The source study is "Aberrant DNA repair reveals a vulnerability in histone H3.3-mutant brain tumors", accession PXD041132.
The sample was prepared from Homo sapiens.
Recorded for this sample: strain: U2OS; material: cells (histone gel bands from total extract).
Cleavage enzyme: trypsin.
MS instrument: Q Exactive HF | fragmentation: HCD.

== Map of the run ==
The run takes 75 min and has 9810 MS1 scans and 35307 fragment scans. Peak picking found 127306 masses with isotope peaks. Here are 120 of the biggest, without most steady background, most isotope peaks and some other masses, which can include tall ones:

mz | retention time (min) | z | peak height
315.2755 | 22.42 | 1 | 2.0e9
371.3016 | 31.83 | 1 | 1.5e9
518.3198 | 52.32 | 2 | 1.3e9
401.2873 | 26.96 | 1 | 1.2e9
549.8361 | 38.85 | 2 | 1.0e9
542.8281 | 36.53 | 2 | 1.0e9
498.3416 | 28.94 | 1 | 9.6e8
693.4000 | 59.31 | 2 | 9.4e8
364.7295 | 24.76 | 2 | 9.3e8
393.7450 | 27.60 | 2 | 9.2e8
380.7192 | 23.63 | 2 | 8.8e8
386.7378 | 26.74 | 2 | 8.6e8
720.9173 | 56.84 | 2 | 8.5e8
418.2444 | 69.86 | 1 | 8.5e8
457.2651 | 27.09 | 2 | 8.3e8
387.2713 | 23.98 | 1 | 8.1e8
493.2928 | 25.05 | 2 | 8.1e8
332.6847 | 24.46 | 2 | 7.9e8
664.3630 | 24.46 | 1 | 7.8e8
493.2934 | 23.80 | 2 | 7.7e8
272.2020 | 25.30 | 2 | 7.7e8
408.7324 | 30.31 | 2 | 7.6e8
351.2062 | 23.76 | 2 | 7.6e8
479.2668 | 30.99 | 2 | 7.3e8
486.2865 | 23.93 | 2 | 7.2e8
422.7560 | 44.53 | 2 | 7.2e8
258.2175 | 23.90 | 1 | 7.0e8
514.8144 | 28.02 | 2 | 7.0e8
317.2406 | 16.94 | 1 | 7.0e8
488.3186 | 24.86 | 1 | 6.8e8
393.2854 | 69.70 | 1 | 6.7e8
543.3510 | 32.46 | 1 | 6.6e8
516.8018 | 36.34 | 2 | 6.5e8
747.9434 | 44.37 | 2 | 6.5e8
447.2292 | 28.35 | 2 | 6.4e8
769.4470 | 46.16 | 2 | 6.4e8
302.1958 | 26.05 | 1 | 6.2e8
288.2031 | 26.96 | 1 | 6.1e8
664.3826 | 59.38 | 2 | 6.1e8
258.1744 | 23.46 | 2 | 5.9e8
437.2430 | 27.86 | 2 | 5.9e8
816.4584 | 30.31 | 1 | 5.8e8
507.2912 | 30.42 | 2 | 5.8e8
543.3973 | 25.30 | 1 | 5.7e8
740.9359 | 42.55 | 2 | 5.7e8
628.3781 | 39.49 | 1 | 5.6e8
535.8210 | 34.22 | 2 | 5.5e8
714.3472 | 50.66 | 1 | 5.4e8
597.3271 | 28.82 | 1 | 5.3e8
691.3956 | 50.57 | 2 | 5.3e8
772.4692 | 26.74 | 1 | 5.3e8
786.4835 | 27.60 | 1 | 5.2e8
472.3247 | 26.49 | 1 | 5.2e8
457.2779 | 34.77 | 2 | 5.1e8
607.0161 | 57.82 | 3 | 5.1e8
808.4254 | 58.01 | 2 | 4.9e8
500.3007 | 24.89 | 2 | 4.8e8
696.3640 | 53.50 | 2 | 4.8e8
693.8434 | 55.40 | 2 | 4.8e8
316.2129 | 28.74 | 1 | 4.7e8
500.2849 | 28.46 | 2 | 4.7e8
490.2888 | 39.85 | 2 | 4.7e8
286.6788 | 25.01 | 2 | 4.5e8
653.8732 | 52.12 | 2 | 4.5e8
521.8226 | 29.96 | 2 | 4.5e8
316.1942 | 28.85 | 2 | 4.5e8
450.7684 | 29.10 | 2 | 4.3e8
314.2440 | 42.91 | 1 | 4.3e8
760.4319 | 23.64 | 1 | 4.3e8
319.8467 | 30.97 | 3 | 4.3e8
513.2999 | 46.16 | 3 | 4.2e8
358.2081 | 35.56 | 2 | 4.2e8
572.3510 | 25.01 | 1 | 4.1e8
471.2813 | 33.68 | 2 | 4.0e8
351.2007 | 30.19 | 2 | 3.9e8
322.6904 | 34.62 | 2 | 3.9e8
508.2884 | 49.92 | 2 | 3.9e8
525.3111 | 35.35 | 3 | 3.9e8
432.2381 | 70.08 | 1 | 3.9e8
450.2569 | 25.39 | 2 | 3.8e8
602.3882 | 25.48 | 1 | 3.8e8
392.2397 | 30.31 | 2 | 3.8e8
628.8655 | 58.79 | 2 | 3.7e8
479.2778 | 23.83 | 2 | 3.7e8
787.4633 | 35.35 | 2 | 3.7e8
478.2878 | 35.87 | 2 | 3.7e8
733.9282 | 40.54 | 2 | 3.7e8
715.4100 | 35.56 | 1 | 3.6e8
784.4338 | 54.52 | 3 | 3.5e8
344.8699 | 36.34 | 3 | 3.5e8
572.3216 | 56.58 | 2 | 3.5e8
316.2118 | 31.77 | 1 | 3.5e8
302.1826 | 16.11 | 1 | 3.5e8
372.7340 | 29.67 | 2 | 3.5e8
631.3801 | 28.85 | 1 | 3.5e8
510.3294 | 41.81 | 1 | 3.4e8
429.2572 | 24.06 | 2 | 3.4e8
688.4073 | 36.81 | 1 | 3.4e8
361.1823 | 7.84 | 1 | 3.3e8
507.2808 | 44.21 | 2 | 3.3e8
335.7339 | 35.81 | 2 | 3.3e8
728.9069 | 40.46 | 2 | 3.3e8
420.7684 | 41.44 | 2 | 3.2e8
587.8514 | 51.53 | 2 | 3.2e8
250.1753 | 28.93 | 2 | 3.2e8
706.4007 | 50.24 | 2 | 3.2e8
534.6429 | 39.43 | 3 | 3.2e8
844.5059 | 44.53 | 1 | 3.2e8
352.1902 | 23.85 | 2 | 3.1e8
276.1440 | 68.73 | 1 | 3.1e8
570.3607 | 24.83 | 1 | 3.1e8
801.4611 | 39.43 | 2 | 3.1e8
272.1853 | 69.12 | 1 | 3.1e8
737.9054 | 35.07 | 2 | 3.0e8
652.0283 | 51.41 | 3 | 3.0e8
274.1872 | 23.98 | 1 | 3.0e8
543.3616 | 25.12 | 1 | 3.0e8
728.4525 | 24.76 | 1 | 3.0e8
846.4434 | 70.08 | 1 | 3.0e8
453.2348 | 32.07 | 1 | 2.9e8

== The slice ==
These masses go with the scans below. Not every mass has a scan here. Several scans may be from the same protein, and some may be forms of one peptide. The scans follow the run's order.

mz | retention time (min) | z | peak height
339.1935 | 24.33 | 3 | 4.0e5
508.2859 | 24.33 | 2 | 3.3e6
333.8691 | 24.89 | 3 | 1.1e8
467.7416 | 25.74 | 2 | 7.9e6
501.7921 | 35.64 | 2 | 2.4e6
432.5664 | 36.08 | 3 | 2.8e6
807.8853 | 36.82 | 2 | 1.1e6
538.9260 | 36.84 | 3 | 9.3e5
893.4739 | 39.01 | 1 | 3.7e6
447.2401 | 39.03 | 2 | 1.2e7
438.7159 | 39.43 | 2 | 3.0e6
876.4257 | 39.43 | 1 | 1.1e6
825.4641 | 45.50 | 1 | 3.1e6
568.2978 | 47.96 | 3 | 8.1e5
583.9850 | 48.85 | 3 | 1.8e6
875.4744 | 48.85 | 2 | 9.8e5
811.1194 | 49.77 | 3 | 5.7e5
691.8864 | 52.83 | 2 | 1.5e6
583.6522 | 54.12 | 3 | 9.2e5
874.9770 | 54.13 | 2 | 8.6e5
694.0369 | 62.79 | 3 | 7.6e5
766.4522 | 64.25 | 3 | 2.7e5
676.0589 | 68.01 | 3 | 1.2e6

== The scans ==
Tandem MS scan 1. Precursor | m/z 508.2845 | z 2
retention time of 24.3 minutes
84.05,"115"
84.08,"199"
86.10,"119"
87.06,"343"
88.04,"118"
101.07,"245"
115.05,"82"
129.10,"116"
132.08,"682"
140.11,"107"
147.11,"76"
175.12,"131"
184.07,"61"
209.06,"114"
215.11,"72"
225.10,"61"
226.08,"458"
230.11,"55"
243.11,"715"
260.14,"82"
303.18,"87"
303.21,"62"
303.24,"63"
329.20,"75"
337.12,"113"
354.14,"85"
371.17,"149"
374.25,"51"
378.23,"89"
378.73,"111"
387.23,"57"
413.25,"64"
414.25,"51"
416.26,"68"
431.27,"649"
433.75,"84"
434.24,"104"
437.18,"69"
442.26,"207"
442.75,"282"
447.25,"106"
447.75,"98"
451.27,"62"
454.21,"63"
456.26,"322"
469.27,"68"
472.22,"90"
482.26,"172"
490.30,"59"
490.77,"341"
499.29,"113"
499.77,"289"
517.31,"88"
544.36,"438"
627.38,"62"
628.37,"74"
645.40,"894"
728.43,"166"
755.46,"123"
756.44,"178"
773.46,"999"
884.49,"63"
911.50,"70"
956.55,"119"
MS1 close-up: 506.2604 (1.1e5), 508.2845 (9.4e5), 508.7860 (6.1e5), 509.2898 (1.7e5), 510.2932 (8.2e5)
Rank 1: NQQTIGARK
Probability correct: 0.99
Protein: eIF5-mimic protein 2 (BZW1, Q7L1Q6)
Peak annotations:
m/z 773.46: y(7)
m/z 645.40: y(6)
m/z 243.11: b(2)
m/z 431.27: y(4)
m/z 226.08: b(2)-NH3
m/z 544.36: y(5)
m/z 87.06: a(1)
m/z 499.77: precursor-NH3++
m/z 442.75: y(8)-NH3++
m/z 101.07: imm Q
m/z 442.26: y(8)-H2O++
m/z 84.08: imm K-NH3
m/z 756.44: y(7)-NH3
m/z 371.17: b(3)
m/z 755.46: y(7)-H2O
m/z 86.10: imm L/I
m/z 129.10: y(1)-H2O
m/z 84.05: imm Q-NH3
m/z 378.73: y(7)-NH3++
m/z 472.22: b(4)
m/z 378.23: y(7)-H2O++
m/z 354.14: b(3)-NH3
m/z 147.11: y(1)
m/z 215.11: a(2)
m/z 884.49: y(8)-NH3
m/z 454.21: b(4)-H2O
m/z 451.27: y(8)++
m/z 303.21: y(2)
m/z 225.10: b(2)-H2O
m/z 387.23: y(7)++
m/z 230.11: int(QT)
m/z 414.25: y(4)-NH3
m/z 374.25: y(3)

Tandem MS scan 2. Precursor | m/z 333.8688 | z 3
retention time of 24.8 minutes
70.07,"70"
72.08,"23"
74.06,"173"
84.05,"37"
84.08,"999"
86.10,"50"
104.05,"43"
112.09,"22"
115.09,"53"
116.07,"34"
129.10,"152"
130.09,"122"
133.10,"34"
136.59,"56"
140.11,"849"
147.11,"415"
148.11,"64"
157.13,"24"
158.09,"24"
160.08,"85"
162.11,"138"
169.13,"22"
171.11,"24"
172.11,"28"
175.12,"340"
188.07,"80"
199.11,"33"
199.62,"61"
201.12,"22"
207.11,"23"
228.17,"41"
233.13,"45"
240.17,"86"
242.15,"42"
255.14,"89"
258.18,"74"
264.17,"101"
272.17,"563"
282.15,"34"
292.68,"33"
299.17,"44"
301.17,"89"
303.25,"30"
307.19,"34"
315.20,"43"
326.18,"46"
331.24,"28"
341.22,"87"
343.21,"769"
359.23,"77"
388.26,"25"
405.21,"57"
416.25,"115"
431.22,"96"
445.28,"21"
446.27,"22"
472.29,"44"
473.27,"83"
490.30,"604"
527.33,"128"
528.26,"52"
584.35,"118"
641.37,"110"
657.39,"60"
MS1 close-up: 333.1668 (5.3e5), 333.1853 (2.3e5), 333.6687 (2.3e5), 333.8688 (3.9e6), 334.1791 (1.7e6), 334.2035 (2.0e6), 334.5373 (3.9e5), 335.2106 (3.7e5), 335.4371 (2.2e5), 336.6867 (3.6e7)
Rank 1: KKDTLAPAR
Probability correct: 0.75
Protein: Protein moonraker (KIAA0753, Q2KHM9), if the peptide is right
Peak annotations:
m/z 84.08: imm K-NH3
m/z 343.21: y(3)
m/z 175.12: y(1)
m/z 74.06: imm T
m/z 129.10: b(2)++
m/z 527.33: y(5)
m/z 264.17: y(5)++
m/z 240.17: b(2)-NH3
m/z 473.27: b(4)
m/z 70.07: imm P
m/z 657.39: b(6)
m/z 86.10: imm L/I
m/z 326.18: y(3)-NH3
m/z 172.11: y(3)++
m/z 158.09: y(1)-NH3
m/z 112.09: imm R-NH3
m/z 445.28: a(4)

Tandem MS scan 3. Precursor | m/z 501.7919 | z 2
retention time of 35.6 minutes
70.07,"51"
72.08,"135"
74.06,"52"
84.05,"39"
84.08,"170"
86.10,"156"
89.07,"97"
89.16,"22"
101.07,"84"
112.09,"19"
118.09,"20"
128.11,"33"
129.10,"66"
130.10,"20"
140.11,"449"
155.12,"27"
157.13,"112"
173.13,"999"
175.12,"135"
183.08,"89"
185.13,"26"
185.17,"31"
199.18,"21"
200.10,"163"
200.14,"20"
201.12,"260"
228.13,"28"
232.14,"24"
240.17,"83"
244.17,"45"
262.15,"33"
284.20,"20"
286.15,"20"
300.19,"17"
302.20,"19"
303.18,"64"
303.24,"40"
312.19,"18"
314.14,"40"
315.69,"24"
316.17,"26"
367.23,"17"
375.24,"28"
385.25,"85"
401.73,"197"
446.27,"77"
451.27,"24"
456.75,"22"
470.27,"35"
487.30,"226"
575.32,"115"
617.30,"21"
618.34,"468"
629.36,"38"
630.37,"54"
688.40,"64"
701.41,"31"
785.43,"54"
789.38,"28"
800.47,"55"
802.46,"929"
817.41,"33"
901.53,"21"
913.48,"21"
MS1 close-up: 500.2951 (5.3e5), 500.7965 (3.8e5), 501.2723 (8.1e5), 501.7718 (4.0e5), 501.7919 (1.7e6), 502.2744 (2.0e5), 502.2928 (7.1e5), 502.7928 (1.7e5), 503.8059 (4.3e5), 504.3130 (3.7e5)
Rank 1: TVK[Propionyl]MK[Propionyl]QR
Probability correct: 0.90
Protein: Histone PARylation factor 1 (HPF1, Q9NWY4)
Peak annotations:
m/z 173.13: a(2)
m/z 802.46: y(5)
m/z 618.34: y(4)
m/z 201.12: b(2)
m/z 487.30: y(3)
m/z 401.73: y(5)++
m/z 72.08: imm V
m/z 175.12: y(1)
m/z 385.25: b(3)
m/z 101.07: imm Q
m/z 303.18: y(2)
m/z 785.43: y(5)-NH3
m/z 74.06: a(1)
m/z 84.05: imm Q-NH3
m/z 470.27: y(3)-NH3
m/z 316.17: int(K[Propionyl]M)
m/z 451.27: y(6)++
m/z 901.53: y(6)
m/z 286.15: y(2)-NH3
m/z 284.20: int(VK[Propionyl])
m/z 112.09: imm R-NH3
m/z 367.23: b(3)-H2O

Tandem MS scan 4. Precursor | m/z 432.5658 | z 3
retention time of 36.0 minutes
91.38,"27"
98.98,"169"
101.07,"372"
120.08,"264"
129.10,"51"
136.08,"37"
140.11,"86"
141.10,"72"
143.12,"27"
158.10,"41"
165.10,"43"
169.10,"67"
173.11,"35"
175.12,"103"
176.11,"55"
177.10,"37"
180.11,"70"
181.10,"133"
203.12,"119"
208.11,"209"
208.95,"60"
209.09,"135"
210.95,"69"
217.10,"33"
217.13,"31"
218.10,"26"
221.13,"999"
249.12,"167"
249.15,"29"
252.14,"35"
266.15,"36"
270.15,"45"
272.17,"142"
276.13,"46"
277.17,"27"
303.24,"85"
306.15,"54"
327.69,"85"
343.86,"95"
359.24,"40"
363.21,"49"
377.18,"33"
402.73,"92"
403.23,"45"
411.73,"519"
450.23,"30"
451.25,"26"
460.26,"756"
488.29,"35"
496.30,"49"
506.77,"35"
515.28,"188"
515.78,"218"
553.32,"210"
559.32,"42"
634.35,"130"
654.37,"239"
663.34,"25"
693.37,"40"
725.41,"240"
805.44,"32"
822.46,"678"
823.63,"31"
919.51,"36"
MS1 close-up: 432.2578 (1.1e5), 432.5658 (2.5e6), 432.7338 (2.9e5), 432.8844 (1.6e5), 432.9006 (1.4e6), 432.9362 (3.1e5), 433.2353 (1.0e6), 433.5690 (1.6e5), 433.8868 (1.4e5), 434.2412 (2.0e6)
Rank 1: TFQPPATGHK[Propionyl]R
Probability correct: 0.90
Protein: Gasdermin-D (GSDMD, P57764)
Peak annotations:
m/z 221.13: a(2)
m/z 460.26: y(8)++
m/z 822.46: y(7)
m/z 411.73: y(7)++
m/z 101.07: imm Q
m/z 120.08: imm F
m/z 725.41: y(6)
m/z 654.37: y(5)
m/z 515.78: y(9)-NH3++
m/z 553.32: y(4)
m/z 515.28: y(9)-H2O++
m/z 249.12: b(2)
m/z 175.12: y(1)
m/z 402.73: y(7)-H2O++
m/z 327.69: y(5)++
m/z 141.10: int(PA-CO)
m/z 169.10: int(PA)
m/z 363.21: y(6)++
m/z 496.30: y(3)
m/z 276.13: int(FQ)
m/z 270.15: int(PAT)
m/z 359.24: y(2)
m/z 266.15: int(PPA)
m/z 919.51: y(8)
m/z 252.14: int(PAT-H2O)
m/z 377.18: b(3)
m/z 805.44: y(7)-NH3
m/z 277.17: y(4)++
m/z 451.25: y(8)-H2O++

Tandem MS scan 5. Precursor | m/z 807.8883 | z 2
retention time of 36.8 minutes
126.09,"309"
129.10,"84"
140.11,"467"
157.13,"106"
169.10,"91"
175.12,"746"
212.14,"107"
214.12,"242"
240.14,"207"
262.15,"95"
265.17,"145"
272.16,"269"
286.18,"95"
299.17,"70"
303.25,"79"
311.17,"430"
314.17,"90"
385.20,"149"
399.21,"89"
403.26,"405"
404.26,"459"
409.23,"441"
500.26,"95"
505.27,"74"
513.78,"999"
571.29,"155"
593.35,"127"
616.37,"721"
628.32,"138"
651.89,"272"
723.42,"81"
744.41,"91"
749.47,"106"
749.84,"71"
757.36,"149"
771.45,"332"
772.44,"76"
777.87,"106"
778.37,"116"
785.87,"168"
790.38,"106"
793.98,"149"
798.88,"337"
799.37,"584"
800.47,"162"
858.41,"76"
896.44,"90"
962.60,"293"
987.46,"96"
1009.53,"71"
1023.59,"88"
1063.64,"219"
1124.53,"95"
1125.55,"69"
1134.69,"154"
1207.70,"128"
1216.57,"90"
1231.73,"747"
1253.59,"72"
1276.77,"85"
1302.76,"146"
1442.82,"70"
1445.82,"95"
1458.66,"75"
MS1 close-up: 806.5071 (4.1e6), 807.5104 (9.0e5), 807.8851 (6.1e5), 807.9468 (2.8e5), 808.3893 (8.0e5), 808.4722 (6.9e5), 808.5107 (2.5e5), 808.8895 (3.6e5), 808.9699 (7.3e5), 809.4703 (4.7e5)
Rank 1: VNMEDLREQTHSR
Probability correct: 0.99
Protein: Septin-8 (SEPTIN8, Q92599)
Peak annotations:
m/z 513.78: y(8)++
m/z 175.12: y(1)
m/z 799.37: precursor-NH3++
m/z 798.88: precursor-H2O++
m/z 214.12: b(2)
m/z 571.29: y(9)++
m/z 757.36: y(6)
m/z 628.32: y(5)
m/z 987.46: b(8)
m/z 262.15: y(2)
m/z 500.26: y(4)
m/z 896.44: y(7)-NH3
m/z 1216.57: b(10)
m/z 399.21: y(3)
m/z 858.41: b(7)
m/z 505.27: y(8)-NH3++
m/z 1253.59: y(10)-NH3
m/z 749.84: y(12)-NH3++
m/z 1009.53: y(8)-NH3

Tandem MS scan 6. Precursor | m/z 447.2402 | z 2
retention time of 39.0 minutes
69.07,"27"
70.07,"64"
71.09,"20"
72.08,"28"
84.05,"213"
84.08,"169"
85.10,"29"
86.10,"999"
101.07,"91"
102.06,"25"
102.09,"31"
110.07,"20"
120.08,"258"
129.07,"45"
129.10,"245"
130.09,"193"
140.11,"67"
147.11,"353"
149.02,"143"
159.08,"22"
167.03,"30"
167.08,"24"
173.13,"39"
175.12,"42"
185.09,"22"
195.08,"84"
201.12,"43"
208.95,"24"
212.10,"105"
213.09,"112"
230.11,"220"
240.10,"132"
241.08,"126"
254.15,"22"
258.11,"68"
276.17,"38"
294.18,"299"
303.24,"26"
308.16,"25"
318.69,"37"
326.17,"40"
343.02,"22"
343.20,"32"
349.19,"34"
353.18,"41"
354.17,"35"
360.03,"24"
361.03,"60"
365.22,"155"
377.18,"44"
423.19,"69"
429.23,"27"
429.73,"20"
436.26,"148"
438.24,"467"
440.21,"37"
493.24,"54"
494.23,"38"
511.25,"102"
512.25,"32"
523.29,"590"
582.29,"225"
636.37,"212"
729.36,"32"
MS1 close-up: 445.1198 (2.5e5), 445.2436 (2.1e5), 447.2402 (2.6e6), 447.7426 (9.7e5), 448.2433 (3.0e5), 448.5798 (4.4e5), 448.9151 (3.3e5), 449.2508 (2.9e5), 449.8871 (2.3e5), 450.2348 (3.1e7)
Rank 1: QEISAAFK
Probability correct: 0.99
Protein: Annexin A5 (ANXA5, P08758)
Peak annotations:
m/z 86.10: imm L/I
m/z 523.29: y(5)
m/z 438.24: precursor-H2O++
m/z 147.11: y(1)
m/z 294.18: y(2)
m/z 120.08: imm F
m/z 129.10: y(1)-H2O
m/z 582.29: b(6)-H2O
m/z 230.11: a(2)
m/z 84.05: imm E-H2O
m/z 636.37: y(6)
m/z 130.09: y(1)-NH3
m/z 84.08: imm K-NH3
m/z 365.22: y(3)
m/z 436.26: y(4)
m/z 240.10: b(2)-H2O
m/z 241.08: b(2)-NH3
m/z 511.25: b(5)-H2O
m/z 101.07: a(1)
m/z 258.11: b(2)
m/z 377.18: int(SAAF)
m/z 201.12: int(IS)
m/z 353.18: b(3)-H2O
m/z 173.13: int(IS-CO)
m/z 276.17: y(2)-H2O
m/z 440.21: b(4)-H2O
m/z 318.69: y(6)++
m/z 354.17: b(3)-NH3
m/z 343.20: a(3)
m/z 729.36: b(7)-H2O
m/z 102.06: imm E
m/z 159.08: int(SA)

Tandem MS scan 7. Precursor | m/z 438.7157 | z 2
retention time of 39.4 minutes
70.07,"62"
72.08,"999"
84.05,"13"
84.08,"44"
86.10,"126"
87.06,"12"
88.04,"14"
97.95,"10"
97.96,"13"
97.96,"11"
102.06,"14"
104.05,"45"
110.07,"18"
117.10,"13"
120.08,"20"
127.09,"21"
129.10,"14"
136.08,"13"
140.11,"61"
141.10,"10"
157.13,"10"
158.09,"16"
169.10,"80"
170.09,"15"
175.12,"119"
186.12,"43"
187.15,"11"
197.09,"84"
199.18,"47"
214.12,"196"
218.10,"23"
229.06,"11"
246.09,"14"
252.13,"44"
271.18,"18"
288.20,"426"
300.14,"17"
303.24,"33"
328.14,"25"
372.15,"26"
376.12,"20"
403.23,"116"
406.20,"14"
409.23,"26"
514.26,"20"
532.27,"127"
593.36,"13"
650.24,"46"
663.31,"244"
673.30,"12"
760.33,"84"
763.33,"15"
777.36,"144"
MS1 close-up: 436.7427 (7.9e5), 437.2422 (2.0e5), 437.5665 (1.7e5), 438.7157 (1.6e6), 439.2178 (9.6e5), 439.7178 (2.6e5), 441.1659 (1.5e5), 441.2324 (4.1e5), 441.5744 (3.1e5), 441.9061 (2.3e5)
Rank 1: VNMEDLR
Probability correct: 0.99
Protein: Septin-8 (SEPTIN8, Q92599) (or a close relative)
Peak annotations:
m/z 72.08: imm V
m/z 288.20: y(2)
m/z 663.31: y(5)
m/z 214.12: b(2)
m/z 777.36: y(6)
m/z 532.27: y(4)
m/z 86.10: imm L/I
m/z 175.12: y(1)
m/z 403.23: y(3)
m/z 197.09: b(2)-NH3
m/z 760.33: y(6)-NH3
m/z 104.05: imm M
m/z 186.12: a(2)
m/z 328.14: b(3)-NH3
m/z 218.10: int(NM-CO)
m/z 376.12: int(MED)
m/z 514.26: y(4)-H2O
m/z 271.18: y(2)-NH3
m/z 158.09: y(1)-NH3
m/z 246.09: int(NM)
m/z 102.06: imm E
m/z 88.04: imm D
m/z 84.05: imm E-H2O
m/z 87.06: imm N

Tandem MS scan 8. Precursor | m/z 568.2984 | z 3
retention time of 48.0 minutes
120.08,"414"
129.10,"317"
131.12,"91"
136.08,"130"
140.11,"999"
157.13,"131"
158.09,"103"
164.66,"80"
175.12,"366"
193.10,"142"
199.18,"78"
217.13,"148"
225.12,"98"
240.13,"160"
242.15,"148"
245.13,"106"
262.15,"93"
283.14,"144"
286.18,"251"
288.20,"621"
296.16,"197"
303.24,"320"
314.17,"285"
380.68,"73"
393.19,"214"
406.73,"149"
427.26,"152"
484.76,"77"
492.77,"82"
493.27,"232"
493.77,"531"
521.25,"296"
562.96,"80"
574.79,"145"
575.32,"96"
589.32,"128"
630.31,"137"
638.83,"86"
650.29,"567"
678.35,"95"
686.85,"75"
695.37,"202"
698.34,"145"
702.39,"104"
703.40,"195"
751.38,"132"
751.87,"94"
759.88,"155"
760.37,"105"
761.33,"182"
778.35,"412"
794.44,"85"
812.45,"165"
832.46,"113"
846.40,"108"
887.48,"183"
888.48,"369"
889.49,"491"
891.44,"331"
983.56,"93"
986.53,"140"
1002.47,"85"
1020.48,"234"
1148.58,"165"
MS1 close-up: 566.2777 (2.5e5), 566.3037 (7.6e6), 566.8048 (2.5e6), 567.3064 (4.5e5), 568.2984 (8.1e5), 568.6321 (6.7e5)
Rank 1: K[Propionyl]ELQKELQEQMSR
Probability correct: 0.55
Lower-ranked matches: [Propionyl]-KELQKELQEQMSR, probability 0.35
Localization is not certain.
Protein: eIF5-mimic protein 2 (BZW1, Q7L1Q6)
Peak annotations for the leading candidate:
m/z 650.29: y(5)
m/z 778.35: y(6)
m/z 175.12: y(1)
m/z 891.44: y(7)
m/z 521.25: y(4)
m/z 314.17: b(2)
m/z 286.18: a(2)
m/z 1020.48: y(8)
m/z 393.19: y(3)
m/z 695.37: y(11)++
m/z 296.16: b(2)-H2O
m/z 761.33: y(6)-NH3
m/z 1148.58: y(9)
m/z 812.45: b(6)
m/z 759.88: y(12)++
m/z 427.26: b(3)
m/z 406.73: b(6)++
m/z 242.15: int(LQ)
m/z 574.79: y(9)++
m/z 630.31: y(10)-NH3++
m/z 751.38: y(12)-NH3++
m/z 157.13: a(1)
m/z 245.13: y(2)-NH3
m/z 158.09: y(1)-NH3
m/z 262.15: y(2)
m/z 638.83: y(10)++
m/z 794.44: b(6)-H2O
m/z 1002.47: y(8)-H2O
m/z 686.85: y(11)-NH3++
m/z 380.68: y(6)-H2O++

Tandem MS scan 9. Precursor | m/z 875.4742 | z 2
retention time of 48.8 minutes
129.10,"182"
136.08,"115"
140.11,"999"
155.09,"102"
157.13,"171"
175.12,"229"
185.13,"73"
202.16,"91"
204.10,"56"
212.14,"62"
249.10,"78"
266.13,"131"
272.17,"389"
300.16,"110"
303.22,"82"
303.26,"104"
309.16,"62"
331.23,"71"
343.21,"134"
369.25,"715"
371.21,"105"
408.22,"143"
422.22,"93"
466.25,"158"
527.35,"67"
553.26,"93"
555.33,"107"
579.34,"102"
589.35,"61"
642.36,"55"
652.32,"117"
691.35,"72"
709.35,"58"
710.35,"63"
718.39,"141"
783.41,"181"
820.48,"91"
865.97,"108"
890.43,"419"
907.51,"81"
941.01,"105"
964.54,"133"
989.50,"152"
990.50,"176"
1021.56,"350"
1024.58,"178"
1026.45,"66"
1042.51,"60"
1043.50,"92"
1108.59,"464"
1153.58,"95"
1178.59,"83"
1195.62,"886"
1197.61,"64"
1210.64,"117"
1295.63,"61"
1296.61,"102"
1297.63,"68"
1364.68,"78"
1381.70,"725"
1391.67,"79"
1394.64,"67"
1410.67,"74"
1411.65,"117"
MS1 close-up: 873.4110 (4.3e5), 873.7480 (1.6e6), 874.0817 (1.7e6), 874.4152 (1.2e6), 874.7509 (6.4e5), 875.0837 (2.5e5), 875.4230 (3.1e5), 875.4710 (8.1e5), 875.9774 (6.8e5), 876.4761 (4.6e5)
Rank 1: ALK[Propionyl]WSSGGSGK[Propionyl]LGHPR
Probability correct: 0.90
Protein: Golgi to ER traffic protein 4 homolog (GET4, Q7L5D6)
Peak annotations:
m/z 1195.62: y(12)
m/z 1381.70: y(13)
m/z 369.25: b(3)
m/z 1108.59: y(11)
m/z 272.17: y(2)
m/z 1021.56: y(10)
m/z 175.12: y(1)
m/z 783.41: y(14)++
m/z 157.13: a(2)
m/z 466.25: y(4)
m/z 343.21: int(K[Propionyl]W-CO)
m/z 964.54: y(9)
m/z 555.33: b(4)
m/z 371.21: int(K[Propionyl]W)
m/z 579.34: y(5)
m/z 422.22: b(8)++
m/z 820.48: y(7)
m/z 1178.59: y(12)-NH3
m/z 907.51: y(8)
m/z 1364.68: y(13)-NH3
m/z 185.13: b(2)
m/z 691.35: y(13)++
m/z 642.36: b(5)

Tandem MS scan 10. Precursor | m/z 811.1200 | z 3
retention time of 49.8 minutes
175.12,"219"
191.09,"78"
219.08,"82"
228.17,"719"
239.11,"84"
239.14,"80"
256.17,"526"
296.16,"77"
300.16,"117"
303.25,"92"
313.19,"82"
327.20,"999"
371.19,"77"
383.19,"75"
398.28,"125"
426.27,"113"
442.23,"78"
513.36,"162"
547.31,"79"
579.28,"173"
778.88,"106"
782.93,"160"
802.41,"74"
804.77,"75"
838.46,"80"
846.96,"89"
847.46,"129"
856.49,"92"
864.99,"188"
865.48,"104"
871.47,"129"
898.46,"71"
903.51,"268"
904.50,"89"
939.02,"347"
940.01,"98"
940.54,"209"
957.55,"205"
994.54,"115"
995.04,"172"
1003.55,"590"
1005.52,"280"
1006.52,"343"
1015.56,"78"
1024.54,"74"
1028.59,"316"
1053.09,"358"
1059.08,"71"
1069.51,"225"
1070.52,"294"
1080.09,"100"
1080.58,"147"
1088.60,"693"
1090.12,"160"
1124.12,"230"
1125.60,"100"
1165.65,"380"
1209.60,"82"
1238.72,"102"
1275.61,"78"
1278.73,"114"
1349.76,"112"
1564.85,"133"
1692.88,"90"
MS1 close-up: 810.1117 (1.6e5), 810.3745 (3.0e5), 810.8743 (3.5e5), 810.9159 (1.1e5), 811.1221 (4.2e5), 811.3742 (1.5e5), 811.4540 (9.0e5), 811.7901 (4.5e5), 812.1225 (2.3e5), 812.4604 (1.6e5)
Rank 1: K[Propionyl]AAVEALQSQALHATSQQPLRK
Probability correct: 0.90
Protein: Septin-8 (SEPTIN8, Q92599)
Peak annotations:
m/z 327.20: b(3)
m/z 228.17: a(2)
m/z 1088.60: y(20)++
m/z 1003.55: y(18)++
m/z 256.17: b(2)
m/z 1165.65: y(10)
m/z 1053.09: y(19)++
m/z 939.02: y(17)++
m/z 1028.59: y(9)
m/z 903.51: y(16)++
m/z 1124.12: y(21)++
m/z 957.55: y(8)
m/z 995.04: y(18)-NH3++
m/z 513.36: y(4)
m/z 782.93: y(14)++
m/z 1080.58: y(20)-NH3++ isotope
m/z 1564.85: y(14)
m/z 847.46: y(15)++ isotope
m/z 398.28: a(4)
m/z 300.16: int(AVE)
m/z 994.54: y(18)-H2O++
m/z 1278.73: y(11)
m/z 426.27: b(4)
m/z 1349.76: y(12)
m/z 1080.09: y(20)-NH3++
m/z 856.49: y(7)
m/z 1692.88: y(15)
m/z 846.96: y(15)++
m/z 313.19: int(ALQ)
m/z 838.46: y(15)-NH3++
m/z 239.14: b(2)-NH3
m/z 442.23: int(EALQ)
m/z 371.19: int(AAVE)

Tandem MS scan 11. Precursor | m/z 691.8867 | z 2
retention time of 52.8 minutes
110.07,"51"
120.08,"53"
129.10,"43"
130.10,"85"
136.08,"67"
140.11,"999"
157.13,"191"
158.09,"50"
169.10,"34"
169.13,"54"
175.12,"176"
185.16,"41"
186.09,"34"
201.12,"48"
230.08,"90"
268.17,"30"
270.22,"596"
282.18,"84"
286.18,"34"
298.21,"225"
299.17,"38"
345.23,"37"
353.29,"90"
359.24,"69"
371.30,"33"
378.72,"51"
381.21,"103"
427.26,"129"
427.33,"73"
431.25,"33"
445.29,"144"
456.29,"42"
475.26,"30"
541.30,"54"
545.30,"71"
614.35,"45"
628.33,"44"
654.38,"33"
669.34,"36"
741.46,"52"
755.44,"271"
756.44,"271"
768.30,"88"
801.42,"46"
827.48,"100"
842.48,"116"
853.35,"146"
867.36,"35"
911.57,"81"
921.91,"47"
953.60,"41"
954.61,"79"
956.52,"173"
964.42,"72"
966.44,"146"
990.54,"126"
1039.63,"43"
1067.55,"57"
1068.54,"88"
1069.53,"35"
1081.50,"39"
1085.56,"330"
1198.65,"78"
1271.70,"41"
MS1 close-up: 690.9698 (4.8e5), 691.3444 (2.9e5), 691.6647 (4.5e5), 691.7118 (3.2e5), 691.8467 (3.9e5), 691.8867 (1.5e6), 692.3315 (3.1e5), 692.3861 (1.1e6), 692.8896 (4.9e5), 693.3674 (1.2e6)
Rank 1: K[Propionyl]LENSPLGEALR
Probability correct: 0.90
Protein: OCIA domain-containing protein 1 (OCIAD1, Q9NX40)
Peak annotations:
m/z 270.22: a(2)
m/z 1085.56: y(10)
m/z 755.44: y(7)
m/z 298.21: b(2)
m/z 157.13: a(1)
m/z 175.12: y(1)
m/z 956.52: y(9)
m/z 427.26: b(3)
m/z 842.48: y(8)
m/z 1068.54: y(10)-NH3
m/z 1198.65: y(11)
m/z 545.30: y(5)
m/z 359.24: y(3)
m/z 1067.55: y(10)-H2O
m/z 541.30: b(4)
m/z 158.09: y(1)-NH3
m/z 628.33: b(5)
m/z 268.17: int(PLG)

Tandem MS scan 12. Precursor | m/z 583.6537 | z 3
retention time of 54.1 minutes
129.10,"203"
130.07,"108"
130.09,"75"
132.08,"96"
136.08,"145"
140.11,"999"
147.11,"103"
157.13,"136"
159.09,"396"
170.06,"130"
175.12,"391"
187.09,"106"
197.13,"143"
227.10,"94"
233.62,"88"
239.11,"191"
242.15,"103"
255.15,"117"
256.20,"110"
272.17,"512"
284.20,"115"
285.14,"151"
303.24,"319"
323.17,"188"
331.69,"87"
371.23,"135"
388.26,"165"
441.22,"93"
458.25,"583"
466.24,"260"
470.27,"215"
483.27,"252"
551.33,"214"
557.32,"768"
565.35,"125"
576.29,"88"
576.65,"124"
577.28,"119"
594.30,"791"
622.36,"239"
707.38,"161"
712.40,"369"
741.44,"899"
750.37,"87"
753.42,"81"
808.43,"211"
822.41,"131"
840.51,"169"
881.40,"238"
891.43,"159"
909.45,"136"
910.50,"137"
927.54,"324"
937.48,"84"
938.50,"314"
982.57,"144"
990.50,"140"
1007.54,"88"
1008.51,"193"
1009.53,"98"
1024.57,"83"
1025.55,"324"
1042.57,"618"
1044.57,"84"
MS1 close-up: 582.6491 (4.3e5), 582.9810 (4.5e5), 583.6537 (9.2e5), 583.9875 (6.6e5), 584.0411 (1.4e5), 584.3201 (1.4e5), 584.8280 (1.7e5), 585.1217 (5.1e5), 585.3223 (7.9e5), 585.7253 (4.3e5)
Rank 1: HTLNQIDSVK[Propionyl]VWPR
Probability correct: 0.90
Protein: Alpha-2-HS-glycoprotein (AHSG, P12763, Bos taurus), a common contaminant
Peak annotations:
m/z 741.44: y(5)
m/z 594.30: b(5)
m/z 557.32: y(4)
m/z 1042.57: y(8)
m/z 458.25: y(3)
m/z 272.17: y(2)
m/z 159.09: imm W
m/z 175.12: y(1)
m/z 1025.55: y(8)-NH3
m/z 927.54: y(7)
m/z 466.24: b(4)
m/z 470.27: int(K[Propionyl]VW)
m/z 1008.51: b(9)
m/z 239.11: b(2)
m/z 840.51: y(6)
m/z 707.38: b(6)
m/z 891.43: b(8)-H2O
m/z 990.50: b(9)-H2O
m/z 371.23: y(5)++
m/z 822.41: b(7)
m/z 577.28: b(5)-NH3
m/z 255.15: y(2)-NH3
m/z 284.20: int(VK[Propionyl])
m/z 256.20: int(VK[Propionyl]-CO)
m/z 242.15: int(QI)
m/z 441.22: y(3)-NH3
m/z 576.29: b(5)-H2O
m/z 233.62: b(4)++
m/z 1024.57: y(8)-H2O

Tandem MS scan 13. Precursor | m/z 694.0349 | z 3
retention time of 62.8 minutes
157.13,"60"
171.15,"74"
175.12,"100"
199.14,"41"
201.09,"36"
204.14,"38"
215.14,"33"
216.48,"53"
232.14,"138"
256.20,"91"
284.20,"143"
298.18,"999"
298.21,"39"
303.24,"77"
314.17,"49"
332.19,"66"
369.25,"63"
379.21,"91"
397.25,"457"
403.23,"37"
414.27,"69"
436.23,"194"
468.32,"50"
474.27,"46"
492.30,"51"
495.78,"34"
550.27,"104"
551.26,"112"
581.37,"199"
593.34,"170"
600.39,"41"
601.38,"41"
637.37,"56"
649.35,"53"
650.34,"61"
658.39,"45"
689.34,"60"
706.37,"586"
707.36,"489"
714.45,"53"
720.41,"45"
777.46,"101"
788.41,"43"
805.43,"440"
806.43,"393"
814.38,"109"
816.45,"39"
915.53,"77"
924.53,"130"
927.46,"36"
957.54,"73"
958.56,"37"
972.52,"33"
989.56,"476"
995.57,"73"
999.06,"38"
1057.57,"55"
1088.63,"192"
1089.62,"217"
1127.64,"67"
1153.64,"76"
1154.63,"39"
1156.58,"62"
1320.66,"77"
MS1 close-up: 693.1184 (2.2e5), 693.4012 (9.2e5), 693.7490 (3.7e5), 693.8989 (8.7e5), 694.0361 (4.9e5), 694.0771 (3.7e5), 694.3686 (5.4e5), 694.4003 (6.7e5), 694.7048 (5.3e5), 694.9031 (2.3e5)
Rank 1: SNAQRQEISAAFK[Propionyl]TLFGR
Probability correct: 0.40
Protein: Annexin A5 (ANXA5, P08758), if the peptide is right
Peak annotations:
m/z 593.34: y(5)
m/z 232.14: y(2)
m/z 924.53: y(7)
m/z 814.38: b(7)
m/z 777.46: y(6)
m/z 175.12: y(1)
m/z 379.21: y(3)
m/z 1153.64: y(10)
m/z 995.57: y(8)
m/z 1156.58: b(11)
m/z 492.30: y(4)
m/z 927.46: b(8)

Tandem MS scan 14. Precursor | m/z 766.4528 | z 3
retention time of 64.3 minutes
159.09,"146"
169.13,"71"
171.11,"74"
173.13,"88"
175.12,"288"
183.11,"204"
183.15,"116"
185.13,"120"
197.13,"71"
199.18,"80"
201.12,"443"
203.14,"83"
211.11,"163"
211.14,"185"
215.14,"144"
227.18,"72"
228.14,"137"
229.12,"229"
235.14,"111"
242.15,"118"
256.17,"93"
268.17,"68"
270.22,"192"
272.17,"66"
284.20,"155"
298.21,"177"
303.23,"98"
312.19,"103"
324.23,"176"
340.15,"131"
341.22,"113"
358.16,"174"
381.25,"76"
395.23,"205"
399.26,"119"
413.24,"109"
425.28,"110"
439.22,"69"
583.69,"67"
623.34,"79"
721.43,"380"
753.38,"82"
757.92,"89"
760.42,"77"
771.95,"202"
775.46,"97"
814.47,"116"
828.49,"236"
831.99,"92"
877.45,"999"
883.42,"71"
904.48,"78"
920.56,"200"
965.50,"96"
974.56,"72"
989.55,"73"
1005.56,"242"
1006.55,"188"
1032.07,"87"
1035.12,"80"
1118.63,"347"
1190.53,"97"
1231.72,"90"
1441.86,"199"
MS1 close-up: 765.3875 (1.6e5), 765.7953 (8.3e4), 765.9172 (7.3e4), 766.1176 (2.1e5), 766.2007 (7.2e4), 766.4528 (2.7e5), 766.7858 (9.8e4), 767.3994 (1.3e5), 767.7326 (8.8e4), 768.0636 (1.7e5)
Rank 1: EVEVK[Propionyl]LTPLILKPFGNSISR selected as M+1
Probability correct: 0.90
Protein: Delta(14)-sterol reductase LBR (LBR, Q14739)
Peak annotations:
m/z 877.45: y(8)
m/z 201.12: a(2)
m/z 721.43: y(13)++
m/z 1118.63: y(10)
m/z 175.12: y(1)
m/z 828.49: y(15)++
m/z 229.12: b(2)
m/z 395.23: int(EVK[Propionyl]-H2O)
m/z 771.95: y(14)++
m/z 920.56: y(16)++
m/z 1441.86: y(13)
m/z 270.22: int(K[Propionyl]L-CO)
m/z 211.14: int(PL)
m/z 298.21: int(K[Propionyl]L)
m/z 324.23: int(PLI)
m/z 358.16: b(3)
m/z 211.11: b(2)-H2O
m/z 284.20: int(VK[Propionyl])
m/z 215.14: int(LT)
m/z 340.15: b(3)-H2O
m/z 399.26: int(K[Propionyl]LT)
m/z 183.15: int(PL-CO)
m/z 425.28: int(LTPL)
m/z 413.24: int(EVK[Propionyl])
m/z 312.19: int(LTP)
m/z 1231.72: y(11)
m/z 199.18: int(LI-CO)
m/z 623.34: b(5)-H2O
m/z 381.25: int(K[Propionyl]LT-H2O)
m/z 227.18: int(LI)
m/z 197.13: int(LT-H2O)

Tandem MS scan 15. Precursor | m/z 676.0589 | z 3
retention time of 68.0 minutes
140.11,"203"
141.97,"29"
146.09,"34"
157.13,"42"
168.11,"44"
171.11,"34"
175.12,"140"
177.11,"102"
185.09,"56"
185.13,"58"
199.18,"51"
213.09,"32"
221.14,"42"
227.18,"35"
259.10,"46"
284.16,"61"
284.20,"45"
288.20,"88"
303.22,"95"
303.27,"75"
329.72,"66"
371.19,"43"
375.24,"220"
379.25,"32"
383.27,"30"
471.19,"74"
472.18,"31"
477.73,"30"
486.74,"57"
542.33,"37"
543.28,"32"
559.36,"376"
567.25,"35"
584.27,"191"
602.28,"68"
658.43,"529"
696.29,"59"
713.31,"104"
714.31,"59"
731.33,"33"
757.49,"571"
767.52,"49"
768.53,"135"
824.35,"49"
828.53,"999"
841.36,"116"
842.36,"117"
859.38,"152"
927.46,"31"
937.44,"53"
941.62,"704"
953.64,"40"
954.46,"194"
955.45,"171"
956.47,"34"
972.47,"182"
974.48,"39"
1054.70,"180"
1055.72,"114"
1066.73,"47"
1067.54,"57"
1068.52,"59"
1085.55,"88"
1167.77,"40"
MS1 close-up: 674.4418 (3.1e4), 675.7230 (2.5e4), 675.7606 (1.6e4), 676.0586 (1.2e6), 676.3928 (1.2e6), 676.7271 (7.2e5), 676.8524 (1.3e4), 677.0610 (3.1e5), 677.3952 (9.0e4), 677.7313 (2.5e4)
Rank 1: ETSGNLEQLLLAVVK[Propionyl]SIR
Probability correct: 0.90
Protein: Annexin A5 (ANXA5, P08758)
Peak annotations:
m/z 828.53: y(7)
m/z 941.62: y(8)
m/z 757.49: y(6)
m/z 658.43: y(5)
m/z 559.36: y(4)
m/z 375.24: y(3)
m/z 954.46: b(9)-H2O
m/z 584.27: b(6)-H2O
m/z 972.47: b(9)
m/z 1054.70: y(9)
m/z 955.45: b(9)-NH3
m/z 859.38: b(8)
m/z 175.12: y(1)
m/z 842.36: b(8)-NH3
m/z 841.36: b(8)-H2O
m/z 713.31: b(7)-H2O
m/z 1085.55: b(10)
m/z 288.20: y(2)
m/z 471.19: b(5)-H2O
m/z 602.28: b(6)
m/z 329.72: y(5)++
m/z 1068.52: b(10)-NH3
m/z 185.13: int(LA)
m/z 1067.54: b(10)-H2O
m/z 199.18: int(LL-CO)
m/z 259.10: int(SGN)
m/z 284.20: int(VK[Propionyl])
m/z 371.19: int(LEQ)
m/z 157.13: int(LA-CO)
m/z 542.33: y(4)-NH3
m/z 227.18: int(LL)
m/z 171.11: int(AV)
m/z 731.33: b(7)
m/z 213.09: b(2)-H2O
m/z 379.25: y(6)++
m/z 383.27: int(VVK[Propionyl])

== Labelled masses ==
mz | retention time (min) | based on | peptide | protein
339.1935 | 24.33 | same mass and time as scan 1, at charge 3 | NQQTIGARK | BZW1
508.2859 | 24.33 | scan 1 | NQQTIGARK | BZW1
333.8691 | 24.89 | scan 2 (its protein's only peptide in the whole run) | KKDTLAPAR (uncertain) | KIAA0753, if the peptide is right (rests on one peptide)
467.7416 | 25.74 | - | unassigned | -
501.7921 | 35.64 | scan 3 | TVK[Propionyl]MK[Propionyl]QR | HPF1
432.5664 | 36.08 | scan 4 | TFQPPATGHK[Propionyl]R | GSDMD
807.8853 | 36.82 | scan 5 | VNMEDLREQTHSR | SEPTIN8
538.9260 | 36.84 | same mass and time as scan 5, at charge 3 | VNMEDLREQTHSR | SEPTIN8
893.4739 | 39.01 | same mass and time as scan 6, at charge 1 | QEISAAFK | ANXA5
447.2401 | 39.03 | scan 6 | QEISAAFK | ANXA5
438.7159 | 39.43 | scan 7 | VNMEDLR | SEPTIN8 (or a close relative)
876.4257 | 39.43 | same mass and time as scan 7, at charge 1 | VNMEDLR | SEPTIN8 (or a close relative)
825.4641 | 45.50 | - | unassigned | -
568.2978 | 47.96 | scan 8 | K[Propionyl]ELQKELQEQMSR (site uncertain) | BZW1
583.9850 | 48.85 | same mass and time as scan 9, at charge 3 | ALK[Propionyl]WSSGGSGK[Propionyl]LGHPR | GET4
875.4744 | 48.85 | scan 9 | ALK[Propionyl]WSSGGSGK[Propionyl]LGHPR | GET4
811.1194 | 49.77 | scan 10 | K[Propionyl]AAVEALQSQALHATSQQPLRK | SEPTIN8
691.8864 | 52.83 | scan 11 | K[Propionyl]LENSPLGEALR | OCIAD1
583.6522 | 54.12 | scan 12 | HTLNQIDSVK[Propionyl]VWPR | AHSG of Bos taurus, a contaminant
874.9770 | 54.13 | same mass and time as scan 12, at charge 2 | HTLNQIDSVK[Propionyl]VWPR | AHSG of Bos taurus, a contaminant
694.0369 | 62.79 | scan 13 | SNAQRQEISAAFK[Propionyl]TLFGR (only a guess) | ANXA5, if the peptide is right
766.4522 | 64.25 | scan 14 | EVEVK[Propionyl]LTPLILKPFGNSISR selected as M+1 | LBR
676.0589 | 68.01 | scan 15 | ETSGNLEQLLLAVVK[Propionyl]SIR | ANXA5

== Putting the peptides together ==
- Scans 1 and 8: 2 peptides of eIF5-mimic protein 2 (BZW1, Q7L1Q6). These scans cover residues 247-267 of its 419 residues.
- Scans 5, 7 and 10: 3 peptides of Septin-8 (SEPTIN8, Q92599). These scans cover residues 283-295 and 402-423 of its 483 residues. 1 of the peptides could also come from a close relative.
- Scans 6 and 15: 2 peptides of Annexin A5 (ANXA5, P08758). These scans cover residues 51-58 and 228-245 of its 320 residues. Scan 13 may belong here too.